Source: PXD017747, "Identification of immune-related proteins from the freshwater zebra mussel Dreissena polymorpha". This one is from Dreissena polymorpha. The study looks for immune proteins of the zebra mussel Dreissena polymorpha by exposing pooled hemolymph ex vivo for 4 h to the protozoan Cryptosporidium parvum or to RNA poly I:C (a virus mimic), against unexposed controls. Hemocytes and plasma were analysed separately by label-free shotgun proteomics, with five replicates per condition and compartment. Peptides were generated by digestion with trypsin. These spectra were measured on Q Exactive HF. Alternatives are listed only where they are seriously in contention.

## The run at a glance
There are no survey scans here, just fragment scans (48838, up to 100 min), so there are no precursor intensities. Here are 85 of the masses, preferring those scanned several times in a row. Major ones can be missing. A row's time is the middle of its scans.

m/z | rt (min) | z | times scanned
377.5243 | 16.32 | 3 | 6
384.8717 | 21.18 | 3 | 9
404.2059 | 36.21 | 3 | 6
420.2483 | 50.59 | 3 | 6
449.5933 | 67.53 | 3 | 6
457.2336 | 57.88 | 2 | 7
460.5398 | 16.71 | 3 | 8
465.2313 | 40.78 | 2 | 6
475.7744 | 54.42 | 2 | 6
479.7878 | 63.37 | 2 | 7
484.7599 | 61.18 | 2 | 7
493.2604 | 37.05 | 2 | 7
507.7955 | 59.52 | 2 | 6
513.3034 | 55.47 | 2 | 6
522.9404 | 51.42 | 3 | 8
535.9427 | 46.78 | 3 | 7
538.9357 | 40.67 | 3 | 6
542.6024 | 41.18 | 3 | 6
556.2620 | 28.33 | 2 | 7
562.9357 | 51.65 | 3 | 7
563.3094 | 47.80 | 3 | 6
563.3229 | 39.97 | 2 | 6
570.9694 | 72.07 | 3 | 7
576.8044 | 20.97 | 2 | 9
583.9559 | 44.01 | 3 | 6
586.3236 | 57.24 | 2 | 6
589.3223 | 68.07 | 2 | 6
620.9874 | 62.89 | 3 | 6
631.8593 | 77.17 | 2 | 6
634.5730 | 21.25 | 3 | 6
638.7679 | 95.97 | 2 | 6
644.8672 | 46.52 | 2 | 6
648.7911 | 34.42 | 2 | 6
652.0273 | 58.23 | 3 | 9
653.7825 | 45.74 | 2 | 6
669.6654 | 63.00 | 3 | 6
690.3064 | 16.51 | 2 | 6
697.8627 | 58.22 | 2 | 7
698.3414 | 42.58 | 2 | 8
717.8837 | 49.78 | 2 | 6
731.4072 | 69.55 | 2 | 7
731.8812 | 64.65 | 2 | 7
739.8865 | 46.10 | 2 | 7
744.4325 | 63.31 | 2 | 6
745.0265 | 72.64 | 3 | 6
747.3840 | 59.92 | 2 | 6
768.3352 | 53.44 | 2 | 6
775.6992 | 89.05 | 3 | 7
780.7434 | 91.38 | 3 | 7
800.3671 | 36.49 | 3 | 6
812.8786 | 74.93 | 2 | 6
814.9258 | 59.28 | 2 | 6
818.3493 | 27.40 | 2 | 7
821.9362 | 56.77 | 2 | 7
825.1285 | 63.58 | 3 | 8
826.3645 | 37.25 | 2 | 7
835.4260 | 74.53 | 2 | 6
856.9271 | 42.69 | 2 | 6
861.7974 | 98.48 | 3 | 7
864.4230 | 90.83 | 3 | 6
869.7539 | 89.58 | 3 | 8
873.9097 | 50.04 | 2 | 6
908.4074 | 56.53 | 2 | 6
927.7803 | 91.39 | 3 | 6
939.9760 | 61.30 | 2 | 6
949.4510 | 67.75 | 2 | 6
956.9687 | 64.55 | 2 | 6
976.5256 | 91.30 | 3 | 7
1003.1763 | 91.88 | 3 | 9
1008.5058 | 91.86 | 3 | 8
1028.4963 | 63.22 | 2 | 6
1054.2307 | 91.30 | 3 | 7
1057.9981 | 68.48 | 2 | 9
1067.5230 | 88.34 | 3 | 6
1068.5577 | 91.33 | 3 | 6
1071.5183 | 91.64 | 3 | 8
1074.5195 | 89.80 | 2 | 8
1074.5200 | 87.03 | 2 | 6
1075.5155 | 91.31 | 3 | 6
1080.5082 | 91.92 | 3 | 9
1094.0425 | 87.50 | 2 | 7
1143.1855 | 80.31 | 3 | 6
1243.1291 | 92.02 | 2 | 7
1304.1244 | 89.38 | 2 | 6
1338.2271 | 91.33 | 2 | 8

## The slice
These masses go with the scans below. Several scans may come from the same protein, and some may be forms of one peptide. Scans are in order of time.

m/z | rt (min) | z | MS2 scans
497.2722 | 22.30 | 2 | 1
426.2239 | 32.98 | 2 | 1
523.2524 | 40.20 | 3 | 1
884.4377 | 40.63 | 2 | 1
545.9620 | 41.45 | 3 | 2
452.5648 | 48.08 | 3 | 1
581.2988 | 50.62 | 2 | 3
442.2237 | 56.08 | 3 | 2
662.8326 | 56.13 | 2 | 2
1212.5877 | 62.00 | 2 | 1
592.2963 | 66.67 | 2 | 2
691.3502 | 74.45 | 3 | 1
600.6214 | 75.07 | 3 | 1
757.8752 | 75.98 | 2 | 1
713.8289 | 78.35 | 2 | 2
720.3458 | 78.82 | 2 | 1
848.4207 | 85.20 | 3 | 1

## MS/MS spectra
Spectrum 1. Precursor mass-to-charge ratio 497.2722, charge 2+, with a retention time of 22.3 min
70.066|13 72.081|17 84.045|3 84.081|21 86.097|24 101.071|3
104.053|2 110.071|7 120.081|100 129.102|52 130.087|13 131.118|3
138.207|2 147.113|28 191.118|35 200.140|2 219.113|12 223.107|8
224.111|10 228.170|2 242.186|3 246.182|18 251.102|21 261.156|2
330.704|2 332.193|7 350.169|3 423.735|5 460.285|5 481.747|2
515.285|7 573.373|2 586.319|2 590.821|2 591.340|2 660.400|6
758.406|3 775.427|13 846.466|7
Peak annotations: 147.113 y1 +K, 261.156 y2 +N, 332.193 y3 +A, 460.285 y4 +K, 573.373 y5 +L, 660.400 y6 +S, 330.704 y6++, 775.427 y7 +D, 846.466 y8 +A, 423.735 y8++, 219.113 b2 +FA, 129.102 y1-H2O, 130.087 y1-NH3, 758.406 y7-NH3, 191.118 a2, 200.140 int. KA, 242.186 int. LK, 84.081 immonium K-NH3, 86.097 immonium L/I, 120.081 immonium F
Top hit: FADSLKANK
Estimated confidence: firm, 99%
Source protein: Uncharacterized protein (DPMN_141142, A0A9D4JJM3)

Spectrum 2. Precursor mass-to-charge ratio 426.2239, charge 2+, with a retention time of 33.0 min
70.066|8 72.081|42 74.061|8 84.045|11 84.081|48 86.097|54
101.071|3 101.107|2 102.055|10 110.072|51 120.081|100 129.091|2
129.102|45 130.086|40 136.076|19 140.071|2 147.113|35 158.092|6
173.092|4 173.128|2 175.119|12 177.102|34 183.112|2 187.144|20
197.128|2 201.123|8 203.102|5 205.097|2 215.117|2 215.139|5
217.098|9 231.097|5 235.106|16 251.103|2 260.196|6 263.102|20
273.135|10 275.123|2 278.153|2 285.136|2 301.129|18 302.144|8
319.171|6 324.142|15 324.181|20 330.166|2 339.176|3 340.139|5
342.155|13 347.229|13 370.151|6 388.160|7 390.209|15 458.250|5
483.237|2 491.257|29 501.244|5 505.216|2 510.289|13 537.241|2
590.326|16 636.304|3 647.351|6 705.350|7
Peak annotations: 147.113 y1 +K, 260.196 y2 +L, 347.229 y3 +S, 510.289 y4 +Y, 647.351 y5 +H, 324.181 y5++, 205.097 b2 +GF, 342.155 b3 +H, 505.216 b4 +Y, 129.102 y1-H2O, 130.086 y1-NH3, 324.142 b3-H2O, 177.102 a2, 173.128 int. SL-CO, 183.112 int. SL-H2O, 201.123 int. SL, 251.103 int. YS, 273.135 int. HY-CO, 285.136 int. FH, 301.129 int. HY, 370.151 int. HYS-H2O, 388.160 int. HYS, 501.244 int. HYSL, 84.081 immonium K-NH3, 86.097 immonium L/I, 101.107 immonium K, 110.072 immonium H, 120.081 immonium F, 136.076 immonium Y
Top hit: GFHYSLK
Estimated confidence: firm, 98%
Source protein: Fibrinogen C-terminal domain-containing protein (DPMN_008971, A0A9D4RXT6)

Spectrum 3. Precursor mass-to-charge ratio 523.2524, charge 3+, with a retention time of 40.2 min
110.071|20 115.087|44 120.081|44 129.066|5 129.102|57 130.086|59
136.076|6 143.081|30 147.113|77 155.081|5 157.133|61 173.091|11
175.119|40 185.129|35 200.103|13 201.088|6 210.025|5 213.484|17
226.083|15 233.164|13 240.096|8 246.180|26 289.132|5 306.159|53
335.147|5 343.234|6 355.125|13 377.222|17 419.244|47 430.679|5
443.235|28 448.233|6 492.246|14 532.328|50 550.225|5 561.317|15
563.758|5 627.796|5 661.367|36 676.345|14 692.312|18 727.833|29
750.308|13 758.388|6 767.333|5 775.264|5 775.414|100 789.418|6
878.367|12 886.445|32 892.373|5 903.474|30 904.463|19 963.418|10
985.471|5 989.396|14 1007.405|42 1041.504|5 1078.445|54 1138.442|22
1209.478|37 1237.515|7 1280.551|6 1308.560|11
Peak annotations: 147.113 y1 +K, 246.180 y2 +V, 377.222 y3 +M, 492.246 y4 +D, 563.758 y9++, 627.796 y10++ +Q, 692.312 y11++ +E, 727.833 y12++ +A, 185.129 b2 +LA, 129.102 y1-H2O, 130.086 y1-NH3, 157.133 a2, 550.225 int. RYDD, 136.076 immonium Y
Top hit: LAEQAERYDDMVK
Estimated confidence: firm, 99%
Source protein: 14-3-3 protein epsilon (DPMN_015443, A0A9D4S663)

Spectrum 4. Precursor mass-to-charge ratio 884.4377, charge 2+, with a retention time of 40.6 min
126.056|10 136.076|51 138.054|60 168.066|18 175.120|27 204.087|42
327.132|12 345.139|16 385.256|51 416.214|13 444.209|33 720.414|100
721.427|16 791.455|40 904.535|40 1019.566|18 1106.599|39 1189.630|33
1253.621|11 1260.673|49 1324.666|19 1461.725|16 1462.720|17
Peak annotations: 175.120 y1 +R, 385.256 y3 +PI, 720.414 y6 +PTH, 791.455 y7 +A, 904.535 y8 +L, 1019.566 y9 +D, 1106.599 y10 +S, 1253.621 y11 +M[Oxidation], 1324.666 y12 +A, 345.139 b4, 444.209 b5 +V, 1189.630 y11-CH4SO, 1260.673 y12-CH4SO, 327.132 b4-H2O, 416.214 a5
Top hit: AASDVAM[Oxidation]SDLAPTHPIR
Estimated confidence: firm, 99%
Source protein: 14-3-3 protein epsilon (DPMN_015443, A0A9D4S663)

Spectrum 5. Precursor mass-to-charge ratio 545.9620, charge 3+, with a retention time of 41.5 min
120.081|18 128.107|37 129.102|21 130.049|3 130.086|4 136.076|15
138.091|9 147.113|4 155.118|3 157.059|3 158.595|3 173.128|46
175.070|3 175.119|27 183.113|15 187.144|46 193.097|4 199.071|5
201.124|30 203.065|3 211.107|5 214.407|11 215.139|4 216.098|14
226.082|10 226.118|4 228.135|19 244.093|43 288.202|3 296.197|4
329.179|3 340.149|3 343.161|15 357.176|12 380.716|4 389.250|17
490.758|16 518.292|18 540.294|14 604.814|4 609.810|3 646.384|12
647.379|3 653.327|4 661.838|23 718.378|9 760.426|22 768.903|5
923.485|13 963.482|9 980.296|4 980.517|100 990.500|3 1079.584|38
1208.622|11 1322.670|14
Peak annotations: 175.119 y1 +R, 288.202 y2 +I, 389.250 y3 +T, 518.292 y4 +E, 646.384 y5 +K, 760.426 y6 +N, 380.716 y6++, 923.485 y7 +Y, 980.517 y8 +G, 490.758 y8++, 1079.584 y9 +V, 540.294 y9++, 1208.622 y10 +E, 604.814 y10++, 1322.670 y11 +N, 661.838 y11++, 718.378 y12++ +I, 768.903 y13++ +T, 201.124 b2 +VT, 990.500 b9, 963.482 y8-NH3, 653.327 y11-NH3++, 183.113 b2-H2O, 296.197 b3-H2O, 173.128 a2, 187.144 int. TI-CO, 215.139 int. TI, 216.098 int. NE-CO, 226.082 int. NE-H2O, 228.135 int. IN, 244.093 int. NE, 329.179 int. TIN, 343.161 int. NEV, 357.176 int. INE, 136.076 immonium Y
Top hit: VTINEVGYNKETIR
Estimated confidence: firm, 99%
Source protein: Uncharacterized protein (DPMN_141142, A0A9D4JJM3)

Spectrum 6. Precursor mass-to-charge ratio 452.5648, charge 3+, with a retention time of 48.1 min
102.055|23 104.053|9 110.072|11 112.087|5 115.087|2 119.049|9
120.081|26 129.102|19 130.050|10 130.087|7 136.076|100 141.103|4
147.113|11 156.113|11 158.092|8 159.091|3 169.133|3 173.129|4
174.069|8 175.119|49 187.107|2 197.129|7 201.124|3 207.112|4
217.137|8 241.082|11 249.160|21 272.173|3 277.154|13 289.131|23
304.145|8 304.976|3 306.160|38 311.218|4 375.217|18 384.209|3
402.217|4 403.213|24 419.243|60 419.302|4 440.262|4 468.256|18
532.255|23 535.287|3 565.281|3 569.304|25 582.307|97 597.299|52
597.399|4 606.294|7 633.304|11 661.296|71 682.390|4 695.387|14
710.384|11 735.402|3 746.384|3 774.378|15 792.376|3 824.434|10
Peak annotations: 175.119 y1 +R, 306.160 y2 +M, 419.243 y3 +L, 582.307 y4 +Y, 695.387 y5 +I, 824.434 y6 +E, 304.145 b2 +RM[Oxidation], 403.213 b3 +V, 532.255 b4 +E, 661.296 b5 +E, 774.378 b6 +I, 158.092 y1-NH3, 289.131 y2-NH3, 402.217 y3-NH3, 565.281 y4-NH3, 468.256 b4-CH4SO, 597.299 b5-CH4SO, 710.384 b6-CH4SO, 375.217 a3, 633.304 a5, 746.384 a6, 249.160 int. IY-CO, 277.154 int. IY, 102.055 immonium E, 104.053 immonium M, 112.087 immonium R-NH3, 136.076 immonium Y
Top hit: RM[Oxidation]VEEIYLMR
Estimated confidence: firm, 99%
Source protein: Fibrinogen C-terminal domain-containing protein (DPMN_008971, A0A9D4RXT6)

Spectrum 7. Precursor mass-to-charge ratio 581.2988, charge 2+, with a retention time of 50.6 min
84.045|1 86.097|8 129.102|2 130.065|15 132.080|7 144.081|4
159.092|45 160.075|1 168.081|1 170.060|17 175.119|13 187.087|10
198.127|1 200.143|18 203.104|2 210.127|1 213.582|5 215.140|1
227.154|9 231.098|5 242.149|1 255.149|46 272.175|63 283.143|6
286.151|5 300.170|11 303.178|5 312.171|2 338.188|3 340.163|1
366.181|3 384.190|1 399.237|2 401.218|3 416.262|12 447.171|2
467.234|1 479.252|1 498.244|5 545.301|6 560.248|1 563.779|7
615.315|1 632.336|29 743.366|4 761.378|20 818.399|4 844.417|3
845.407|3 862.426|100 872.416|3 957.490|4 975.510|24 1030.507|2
Peak annotations: 175.119 y1 +R, 303.178 y2 +Q, 416.262 y3 +I, 545.301 y4 +E, 632.336 y5 +S, 761.378 y6 +E, 862.426 y7 +T, 975.510 y8 +L, 300.170 b2 +WL, 401.218 b3 +T, 286.151 y2-NH3, 399.237 y3-NH3, 615.315 y5-NH3, 743.366 y6-H2O, 844.417 y7-H2O, 845.407 y7-NH3, 957.490 y8-H2O, 479.252 y8-H2O++, 272.175 a2, 203.104 int. TE-CO, 215.140 int. LT, 231.098 int. TE, 242.149 int. IQ, 447.171 int. TESE, 84.045 immonium E-H2O, 86.097 immonium L/I, 159.092 immonium W
Top hit: WLTESEIQR
Estimated confidence: firm, 99%
Source protein: Fibrinogen C-terminal domain-containing protein (DPMN_008971, A0A9D4RXT6)

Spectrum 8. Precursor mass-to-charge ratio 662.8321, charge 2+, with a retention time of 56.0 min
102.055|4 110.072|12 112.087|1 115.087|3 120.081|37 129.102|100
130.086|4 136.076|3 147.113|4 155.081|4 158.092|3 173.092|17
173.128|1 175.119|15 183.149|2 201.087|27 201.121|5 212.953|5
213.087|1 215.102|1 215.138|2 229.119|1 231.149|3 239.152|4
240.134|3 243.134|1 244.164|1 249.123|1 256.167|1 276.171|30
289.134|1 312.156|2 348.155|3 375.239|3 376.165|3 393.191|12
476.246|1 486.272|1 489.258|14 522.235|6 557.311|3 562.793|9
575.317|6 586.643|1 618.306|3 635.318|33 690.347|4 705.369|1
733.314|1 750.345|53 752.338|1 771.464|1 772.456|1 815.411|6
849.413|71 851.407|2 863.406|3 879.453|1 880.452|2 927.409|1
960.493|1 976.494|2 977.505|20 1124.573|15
Peak annotations: 175.119 y1 +R, 393.191 y3 +SM, 522.235 y4 +E, 635.318 y5 +L, 750.345 y6 +D, 849.413 y7 +V, 977.505 y8 +K, 489.258 y8++, 1124.573 y9 +F, 562.793 y9++, 201.087 b2 +AE, 348.155 b3 +F, 476.246 b4 +K, 575.317 b5 +V, 690.347 b6 +D, 158.092 y1-NH3, 289.134 y2-NH3, 376.165 y3-NH3, 733.314 y6-NH3, 960.493 y8-NH3, 618.306 y10-H2O++, 557.311 b5-H2O, 173.092 a2, 215.102 int. VD, 215.138 int. LE-CO, 229.119 int. DL, 243.134 int. LE, 276.171 int. FK, 375.239 int. FKV, 102.055 immonium E, 112.087 immonium R-NH3, 120.081 immonium F
Top hit: AEFKVDLESMR
Estimated confidence: firm, 99%
Source protein: Fibrinogen C-terminal domain-containing protein (DPMN_008971, A0A9D4RXT6)

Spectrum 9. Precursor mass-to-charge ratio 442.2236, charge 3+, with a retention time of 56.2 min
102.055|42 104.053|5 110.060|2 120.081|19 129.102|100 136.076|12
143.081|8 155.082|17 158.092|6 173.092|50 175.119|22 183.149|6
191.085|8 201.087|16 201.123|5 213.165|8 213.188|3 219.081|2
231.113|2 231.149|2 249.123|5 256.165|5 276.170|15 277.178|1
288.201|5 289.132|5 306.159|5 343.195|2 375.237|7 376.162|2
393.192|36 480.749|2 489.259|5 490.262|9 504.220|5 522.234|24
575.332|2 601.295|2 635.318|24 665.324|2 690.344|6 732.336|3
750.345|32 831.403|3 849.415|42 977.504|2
The same neutral mass as scan 8, at another charge and at about the same time. Recurring here: that scan's y1, y3, y4, y5, y6, y7, y8 and y8++.
Peak annotations: 175.119 y1 +R, 306.159 y2 +M, 393.192 y3 +S, 522.234 y4 +E, 635.318 y5 +L, 750.345 y6 +D, 849.415 y7 +V, 977.504 y8 +K, 489.259 y8++, 201.087 b2 +AE, 690.344 b6, 158.092 y1-NH3, 289.132 y2-NH3, 376.162 y3-NH3, 504.220 y4-H2O, 732.336 y6-H2O, 831.403 y7-H2O, 480.749 y8-NH3++, 173.092 a2, 191.085 int. SM-CO, 219.081 int. SM, 276.170 int. FK, 343.195 int. KVD, 375.237 int. FKV, 102.055 immonium E, 104.053 immonium M, 120.081 immonium F
Top hit: AEFKVDLESMR
Estimated confidence: firm, 99%
Source protein: Fibrinogen C-terminal domain-containing protein (DPMN_008971, A0A9D4RXT6)

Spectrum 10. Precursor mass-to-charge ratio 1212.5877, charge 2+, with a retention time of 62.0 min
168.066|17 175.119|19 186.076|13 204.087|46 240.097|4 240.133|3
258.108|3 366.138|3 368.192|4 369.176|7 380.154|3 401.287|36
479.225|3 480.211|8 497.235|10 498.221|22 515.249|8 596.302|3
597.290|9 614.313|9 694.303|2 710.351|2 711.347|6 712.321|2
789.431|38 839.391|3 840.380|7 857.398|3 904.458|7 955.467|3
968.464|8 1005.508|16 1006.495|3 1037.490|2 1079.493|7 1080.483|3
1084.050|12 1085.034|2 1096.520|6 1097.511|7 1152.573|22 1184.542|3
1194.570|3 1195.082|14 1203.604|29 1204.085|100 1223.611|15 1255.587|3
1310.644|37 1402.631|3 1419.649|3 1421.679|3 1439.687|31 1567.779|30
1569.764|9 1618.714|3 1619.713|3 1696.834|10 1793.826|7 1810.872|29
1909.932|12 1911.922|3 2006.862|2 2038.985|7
Peak annotations: 175.119 y1 +R, 401.287 y3 +LL, 789.431 y6 +C[Carbamidomethyl]LD, 904.458 y7 +D, 1005.508 y8 +T, 1152.573 y9 +F, 1223.611 y10 +A, 1310.644 y11 +S, 1439.687 y12 +E, 1567.779 y13 +K, 1696.834 y14 +E, 1810.872 y15 +N, 1909.932 y16 +V, 955.467 y16++, 2038.985 y17 +E, 1084.050 y18++ +K, 258.108 b2 +QE, 515.249 b4 +KE, 614.313 b5 +V, 857.398 b7 +NE, 710.351 b12++, 1421.679 y12-H2O, 711.347 y12-H2O++, 1793.826 y15-NH3, 240.097 b2-H2O, 368.192 b3-H2O, 369.176 b3-NH3, 497.235 b4-H2O, 498.221 b4-NH3, 596.302 b5-H2O, 597.290 b5-NH3, 839.391 b7-H2O, 840.380 b7-NH3, 968.464 b8-NH3, 1096.520 b9-H2O, 1097.511 b9-NH3, 1184.542 b10-NH3, 1255.587 b11-NH3, 1402.631 b12-NH3, 1618.714 b14-NH3, 2006.862 b17-NH3, 1203.604 parent-H2O++, 1204.085 parent-NH3++, 1619.713 b14-NH3 isotope
Top hit: QEKEVNEKESAFTDC[Carbamidomethyl]LDLLR
Estimated confidence: firm, 99%
Source protein: Fibrinogen C-terminal domain-containing protein (DPMN_008971, A0A9D4RXT6)

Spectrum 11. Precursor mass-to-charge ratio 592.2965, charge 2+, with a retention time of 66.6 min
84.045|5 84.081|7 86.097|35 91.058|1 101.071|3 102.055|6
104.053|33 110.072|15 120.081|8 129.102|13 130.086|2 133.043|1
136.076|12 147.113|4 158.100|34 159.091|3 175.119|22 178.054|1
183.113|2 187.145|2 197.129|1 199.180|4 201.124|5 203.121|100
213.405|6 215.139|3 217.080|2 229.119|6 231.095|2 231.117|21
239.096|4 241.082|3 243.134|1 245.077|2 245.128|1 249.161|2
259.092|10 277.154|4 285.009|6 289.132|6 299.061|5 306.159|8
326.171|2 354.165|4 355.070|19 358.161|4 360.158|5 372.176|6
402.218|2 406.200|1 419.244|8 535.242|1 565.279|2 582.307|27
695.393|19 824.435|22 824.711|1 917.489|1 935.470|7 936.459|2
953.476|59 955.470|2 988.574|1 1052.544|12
Against scan 6, the neutral mass is about 172.09 Da lighter. Shared peaks include that scan's y1, y2, y3, y4, y5 and y6. Moved by the same mass: scan 6's b3 to 231.117 (b2 here), b4 to 360.158 (b3 here).
Peak annotations: 175.119 y1 +R, 306.159 y2 +M, 419.244 y3 +L, 582.307 y4 +Y, 695.393 y5 +I, 824.435 y6 +E, 953.476 y7 +E, 1052.544 y8 +V, 231.117 b2 +MV, 360.158 b3 +E, 289.132 y2-NH3, 402.218 y3-NH3, 565.279 y4-NH3, 935.470 y7-H2O, 936.459 y7-NH3, 203.121 a2, 201.124 int. VE-CO, 215.139 int. EI-CO, 229.119 int. VE, 241.082 int. EE-H2O, 243.134 int. EI, 249.161 int. IY-CO, 259.092 int. EE, 277.154 int. IY, 354.165 int. EEI-H2O, 358.161 int. VEE, 372.176 int. EEI, 406.200 int. EIY, 535.242 int. EEIY, 84.045 immonium E-H2O, 86.097 immonium L/I, 102.055 immonium E, 104.053 immonium M, 136.076 immonium Y
Top hit: MVEEIYLMR
Estimated confidence: firm, 99%
Source protein: Fibrinogen C-terminal domain-containing protein (DPMN_008971, A0A9D4RXT6)

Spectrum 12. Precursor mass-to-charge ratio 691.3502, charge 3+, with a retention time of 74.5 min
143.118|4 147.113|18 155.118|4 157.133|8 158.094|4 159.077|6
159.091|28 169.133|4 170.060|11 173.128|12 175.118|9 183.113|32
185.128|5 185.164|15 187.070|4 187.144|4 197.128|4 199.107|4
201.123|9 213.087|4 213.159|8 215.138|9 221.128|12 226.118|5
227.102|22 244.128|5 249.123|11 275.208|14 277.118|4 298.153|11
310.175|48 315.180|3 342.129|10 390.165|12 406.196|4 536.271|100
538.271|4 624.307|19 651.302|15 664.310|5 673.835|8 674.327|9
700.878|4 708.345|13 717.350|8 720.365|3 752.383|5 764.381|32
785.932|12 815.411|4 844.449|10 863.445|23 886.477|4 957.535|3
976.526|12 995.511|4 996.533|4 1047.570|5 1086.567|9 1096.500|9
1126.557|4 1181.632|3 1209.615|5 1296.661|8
Peak annotations: 147.113 y1 +K, 310.175 y2 +Y, 536.271 y4 +PE, 651.302 y5 +D, 764.381 y6 +I, 863.445 y7 +V, 976.526 y8 +L, 1047.570 y9 +A, 315.180 b2 +WK, 158.094 b2++, 720.365 b5 +YEL, 1096.500 b9, 1209.615 b10 +L, 298.153 b2-NH3, 157.133 int. AL-CO, 159.077 int. GT, 185.128 int. AL, 185.164 int. LV-CO, 199.107 int. PE-CO, 213.087 int. DP, 213.159 int. LV, 227.102 int. PE, 342.129 int. DPE, 390.165 int. PEY, 406.196 int. YEL, 159.091 immonium W
Top hit: WKYELM[Oxidation]GTALVIDPEYK
Estimated confidence: firm, 99%
Source protein: Uncharacterized protein (DPMN_141142, A0A9D4JJM3)

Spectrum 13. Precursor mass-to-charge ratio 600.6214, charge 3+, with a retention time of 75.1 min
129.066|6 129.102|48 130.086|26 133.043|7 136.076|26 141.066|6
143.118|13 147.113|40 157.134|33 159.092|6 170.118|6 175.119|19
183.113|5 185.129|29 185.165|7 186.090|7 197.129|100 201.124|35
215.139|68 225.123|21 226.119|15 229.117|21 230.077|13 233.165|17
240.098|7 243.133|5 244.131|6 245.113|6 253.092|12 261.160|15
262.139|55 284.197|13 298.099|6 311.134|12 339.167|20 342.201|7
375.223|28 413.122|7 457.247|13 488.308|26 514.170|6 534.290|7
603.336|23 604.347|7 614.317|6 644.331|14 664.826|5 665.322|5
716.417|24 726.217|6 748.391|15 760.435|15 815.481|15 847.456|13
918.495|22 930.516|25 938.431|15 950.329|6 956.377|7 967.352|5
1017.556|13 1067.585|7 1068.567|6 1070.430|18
Peak annotations: 147.113 y1 +K, 262.139 y2 +D, 375.223 y3 +L, 488.308 y4 +L, 603.336 y5 +D, 716.417 y6 +L, 815.481 y7 +V, 930.516 y8 +D, 1067.585 y9 +H, 534.290 y9++, 664.826 y11++ +TC[Carbamidomethyl], 243.133 b2 +EL, 129.102 y1-H2O, 130.086 y1-NH3, 244.131 y2-H2O, 245.113 y2-NH3, 457.247 y8-NH3++, 225.123 b2-H2O, 339.167 b3-H2O, 967.352 b8-H2O, 215.139 a2, 342.201 int. LDL, 413.122 int. C[Carbamidomethyl]HD, 514.170 int. DTC[Carbamidomethyl]H, 133.043 immonium C(cam), 665.322 y11++ isotope
Top hit: ELNDTC[Carbamidomethyl]HDVLDLLDK
Estimated confidence: firm, 99%
Source protein: 14-3-3 protein epsilon (DPMN_015443, A0A9D4S663)

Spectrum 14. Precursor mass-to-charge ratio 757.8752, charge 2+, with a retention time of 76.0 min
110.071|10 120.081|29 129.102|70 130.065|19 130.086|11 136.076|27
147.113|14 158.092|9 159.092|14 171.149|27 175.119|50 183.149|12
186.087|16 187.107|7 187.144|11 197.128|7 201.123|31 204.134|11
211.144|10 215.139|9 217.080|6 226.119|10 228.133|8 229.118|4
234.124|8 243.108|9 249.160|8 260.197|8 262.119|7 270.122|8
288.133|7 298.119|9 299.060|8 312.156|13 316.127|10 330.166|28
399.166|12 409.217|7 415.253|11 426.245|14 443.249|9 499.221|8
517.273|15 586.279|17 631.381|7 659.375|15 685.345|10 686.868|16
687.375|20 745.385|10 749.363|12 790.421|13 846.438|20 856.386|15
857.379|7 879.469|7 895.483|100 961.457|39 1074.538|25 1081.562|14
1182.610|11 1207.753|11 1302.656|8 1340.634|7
Peak annotations: 175.119 y1 +R, 659.375 y5, 1081.562 y9, 1182.610 y10 +T, 262.119 b2 +NF, 856.386 b8, 1340.634 b12, 158.092 y1-NH3, 316.127 b3-NH3, 234.124 a2, 749.363 parent-NH3++, 120.081 immonium F
Top hit: NFATATIDEELLR, carrying a sodium ion in place of a proton (+21.982 Da) at an undetermined site
Estimated confidence: tentative, 40%
Source protein: Uncharacterized protein (DPMN_141142, A0A9D4JJM3), if the peptide is right

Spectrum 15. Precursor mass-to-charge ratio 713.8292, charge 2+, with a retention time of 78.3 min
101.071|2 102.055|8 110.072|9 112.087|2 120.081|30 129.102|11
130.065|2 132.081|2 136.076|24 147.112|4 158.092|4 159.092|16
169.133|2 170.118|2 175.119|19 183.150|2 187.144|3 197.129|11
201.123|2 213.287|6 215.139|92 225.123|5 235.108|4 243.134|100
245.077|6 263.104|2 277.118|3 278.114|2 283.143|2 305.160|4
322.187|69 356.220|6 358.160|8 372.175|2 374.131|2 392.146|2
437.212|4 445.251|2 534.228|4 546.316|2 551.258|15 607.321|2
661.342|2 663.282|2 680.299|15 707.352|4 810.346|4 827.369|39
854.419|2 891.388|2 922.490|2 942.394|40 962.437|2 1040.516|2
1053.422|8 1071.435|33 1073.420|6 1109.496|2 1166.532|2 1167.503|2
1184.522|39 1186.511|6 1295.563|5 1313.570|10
Peak annotations: 175.119 y1 +R, 322.187 y2 +F, 437.212 y3 +D, 551.258 y4 +N, 680.299 y5 +E, 827.369 y6 +F, 942.394 y7 +D, 1071.435 y8 +E, 1184.522 y9 +L, 1313.570 y10 +E, 243.134 b2 +IE, 356.220 b3 +L, 158.092 y1-NH3, 305.160 y2-NH3, 534.228 y4-NH3, 810.346 y6-NH3, 1053.422 y8-H2O, 1167.503 y9-NH3, 1295.563 y10-H2O, 225.123 b2-H2O, 215.139 a2, 235.108 int. DF-CO, 245.077 int. ED, 263.104 int. DF, 277.118 int. FE, 358.160 int. LED, 372.175 int. ELE, 392.146 int. EDF, 102.055 immonium E, 112.087 immonium R-NH3, 120.081 immonium F
Top hit: IELEDFENDFR
Estimated confidence: firm, 99%
Source protein: Fibrinogen C-terminal domain-containing protein (DPMN_008971, A0A9D4RXT6)

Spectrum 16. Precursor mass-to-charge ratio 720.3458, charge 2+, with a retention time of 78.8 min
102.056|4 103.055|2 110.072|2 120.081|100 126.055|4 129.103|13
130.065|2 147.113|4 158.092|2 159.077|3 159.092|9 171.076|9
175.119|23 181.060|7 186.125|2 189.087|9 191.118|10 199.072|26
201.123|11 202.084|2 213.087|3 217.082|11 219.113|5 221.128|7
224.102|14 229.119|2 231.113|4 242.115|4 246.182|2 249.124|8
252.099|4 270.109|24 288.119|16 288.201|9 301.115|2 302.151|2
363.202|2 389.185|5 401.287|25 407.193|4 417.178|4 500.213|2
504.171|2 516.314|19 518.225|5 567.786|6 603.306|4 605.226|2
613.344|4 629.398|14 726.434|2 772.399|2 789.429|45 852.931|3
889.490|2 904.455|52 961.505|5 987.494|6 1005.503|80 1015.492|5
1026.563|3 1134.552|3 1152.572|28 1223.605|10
Compared with scan 10, this peptide measures about 984.48 Da lighter. The peaks in common include scan 10's y1, y3, y6, y7, y8, y9 and y10.
Peak annotations: 175.119 y1 +R, 288.201 y2 +L, 401.287 y3 +L, 516.314 y4 +D, 629.398 y5 +L, 789.429 y6 +C[Carbamidomethyl], 904.455 y7 +D, 1005.503 y8 +T, 1152.572 y9 +F, 1223.605 y10 +A, 217.082 b2 +ES, 288.119 b3 +A, 158.092 y1-NH3, 772.399 y6-NH3, 987.494 y8-H2O, 1134.552 y9-H2O, 567.786 y9-H2O++, 603.306 y10-H2O++, 199.072 b2-H2O, 270.109 b3-H2O, 417.178 b4-H2O, 518.225 b5-H2O, 102.056 a1, 189.087 a2, 159.077 int. SA, 191.118 int. AF-CO, 201.123 int. LD-CO, 219.113 int. AF, 221.128 int. FT-CO, 229.119 int. LD, 231.113 int. FT-H2O, 249.124 int. FT, 407.193 int. SAFT, 120.081 immonium F
Top hit: ESAFTDC[Carbamidomethyl]LDLLR
Estimated confidence: firm, 99%
Source protein: Fibrinogen C-terminal domain-containing protein (DPMN_008971, A0A9D4RXT6)

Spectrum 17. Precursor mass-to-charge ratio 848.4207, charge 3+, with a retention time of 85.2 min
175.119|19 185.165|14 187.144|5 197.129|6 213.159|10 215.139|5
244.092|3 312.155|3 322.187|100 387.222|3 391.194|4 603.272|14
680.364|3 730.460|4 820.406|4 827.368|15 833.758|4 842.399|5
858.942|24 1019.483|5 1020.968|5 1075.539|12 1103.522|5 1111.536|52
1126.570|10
Peak annotations: 175.119 y1 +R, 322.187 y2 +F, 827.368 y6, 215.139 b2 +LT, 387.222 b4 +TA, 680.364 b12++, 858.942 b15++ +LED, 1111.536 b19++, 1020.968 y16-NH3++, 197.129 b2-H2O, 187.144 a2, 244.092 int. EN
Top hit: LTTAVPNELRIELEDFENDFR plus a sodium ion in place of a proton (+21.982 Da), site not determined
Estimated confidence: tentative, 40%
Source protein: Fibrinogen C-terminal domain-containing protein (DPMN_008971, A0A9D4RXT6), if the peptide is right

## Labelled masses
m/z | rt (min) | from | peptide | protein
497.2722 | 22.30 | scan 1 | FADSLKANK | Uncharacterized protein (A0A9D4JJM3)
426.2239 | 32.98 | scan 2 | GFHYSLK | Fibrinogen C-terminal domain-containing protein (A0A9D4RXT6)
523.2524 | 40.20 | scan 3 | LAEQAERYDDMVK | 14-3-3 protein epsilon (A0A9D4S663)
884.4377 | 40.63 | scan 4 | AASDVAM[Oxidation]SDLAPTHPIR | 14-3-3 protein epsilon (A0A9D4S663)
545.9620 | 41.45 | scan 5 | VTINEVGYNKETIR | Uncharacterized protein (A0A9D4JJM3)
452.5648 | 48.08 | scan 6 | RM[Oxidation]VEEIYLMR | Fibrinogen C-terminal domain-containing protein (A0A9D4RXT6)
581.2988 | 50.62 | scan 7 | WLTESEIQR | Fibrinogen C-terminal domain-containing protein (A0A9D4RXT6)
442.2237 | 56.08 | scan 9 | AEFKVDLESMR | Fibrinogen C-terminal domain-containing protein (A0A9D4RXT6)
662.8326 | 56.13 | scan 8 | AEFKVDLESMR | Fibrinogen C-terminal domain-containing protein (A0A9D4RXT6)
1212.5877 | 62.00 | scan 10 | QEKEVNEKESAFTDC[Carbamidomethyl]LDLLR | Fibrinogen C-terminal domain-containing protein (A0A9D4RXT6)
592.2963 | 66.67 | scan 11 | MVEEIYLMR | Fibrinogen C-terminal domain-containing protein (A0A9D4RXT6)
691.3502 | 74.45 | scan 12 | WKYELM[Oxidation]GTALVIDPEYK | Uncharacterized protein (A0A9D4JJM3)
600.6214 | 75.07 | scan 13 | ELNDTC[Carbamidomethyl]HDVLDLLDK | 14-3-3 protein epsilon (A0A9D4S663)
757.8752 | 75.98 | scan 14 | NFATATIDEELLR plus a sodium ion in place of a proton (+21.982 Da), site not determined (only a guess) | Uncharacterized protein (A0A9D4JJM3), if the peptide is right
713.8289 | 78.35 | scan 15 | IELEDFENDFR | Fibrinogen C-terminal domain-containing protein (A0A9D4RXT6)
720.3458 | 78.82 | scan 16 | ESAFTDC[Carbamidomethyl]LDLLR | Fibrinogen C-terminal domain-containing protein (A0A9D4RXT6)
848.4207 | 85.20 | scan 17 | LTTAVPNELRIELEDFENDFR + a sodium ion in place of a proton (+21.982 Da) (site open) (only a guess) | Fibrinogen C-terminal domain-containing protein (A0A9D4RXT6), if the peptide is right

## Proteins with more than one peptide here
- Scans 1, 5 and 12: 3 peptides of Uncharacterized protein (DPMN_141142, A0A9D4JJM3). These scans cover residues 23-36, 97-113 and 123-131 of its 135 residues. Scan 14 may belong here too.
- Scans 2, 6, 7, 8, 9, 10, 11, 15 and 16: 8 peptides of Fibrinogen C-terminal domain-containing protein (DPMN_008971, A0A9D4RXT6). These scans cover residues 4-24, 84-92, 135-154, 238-248 and 339-345 of its 354 residues. Scan 17 may belong here too.
- Scans 3, 4 and 13: 3 peptides of 14-3-3 protein epsilon (DPMN_015443, A0A9D4S663). These scans cover residues 13-25, 93-107 and 154-170 of its 257 residues.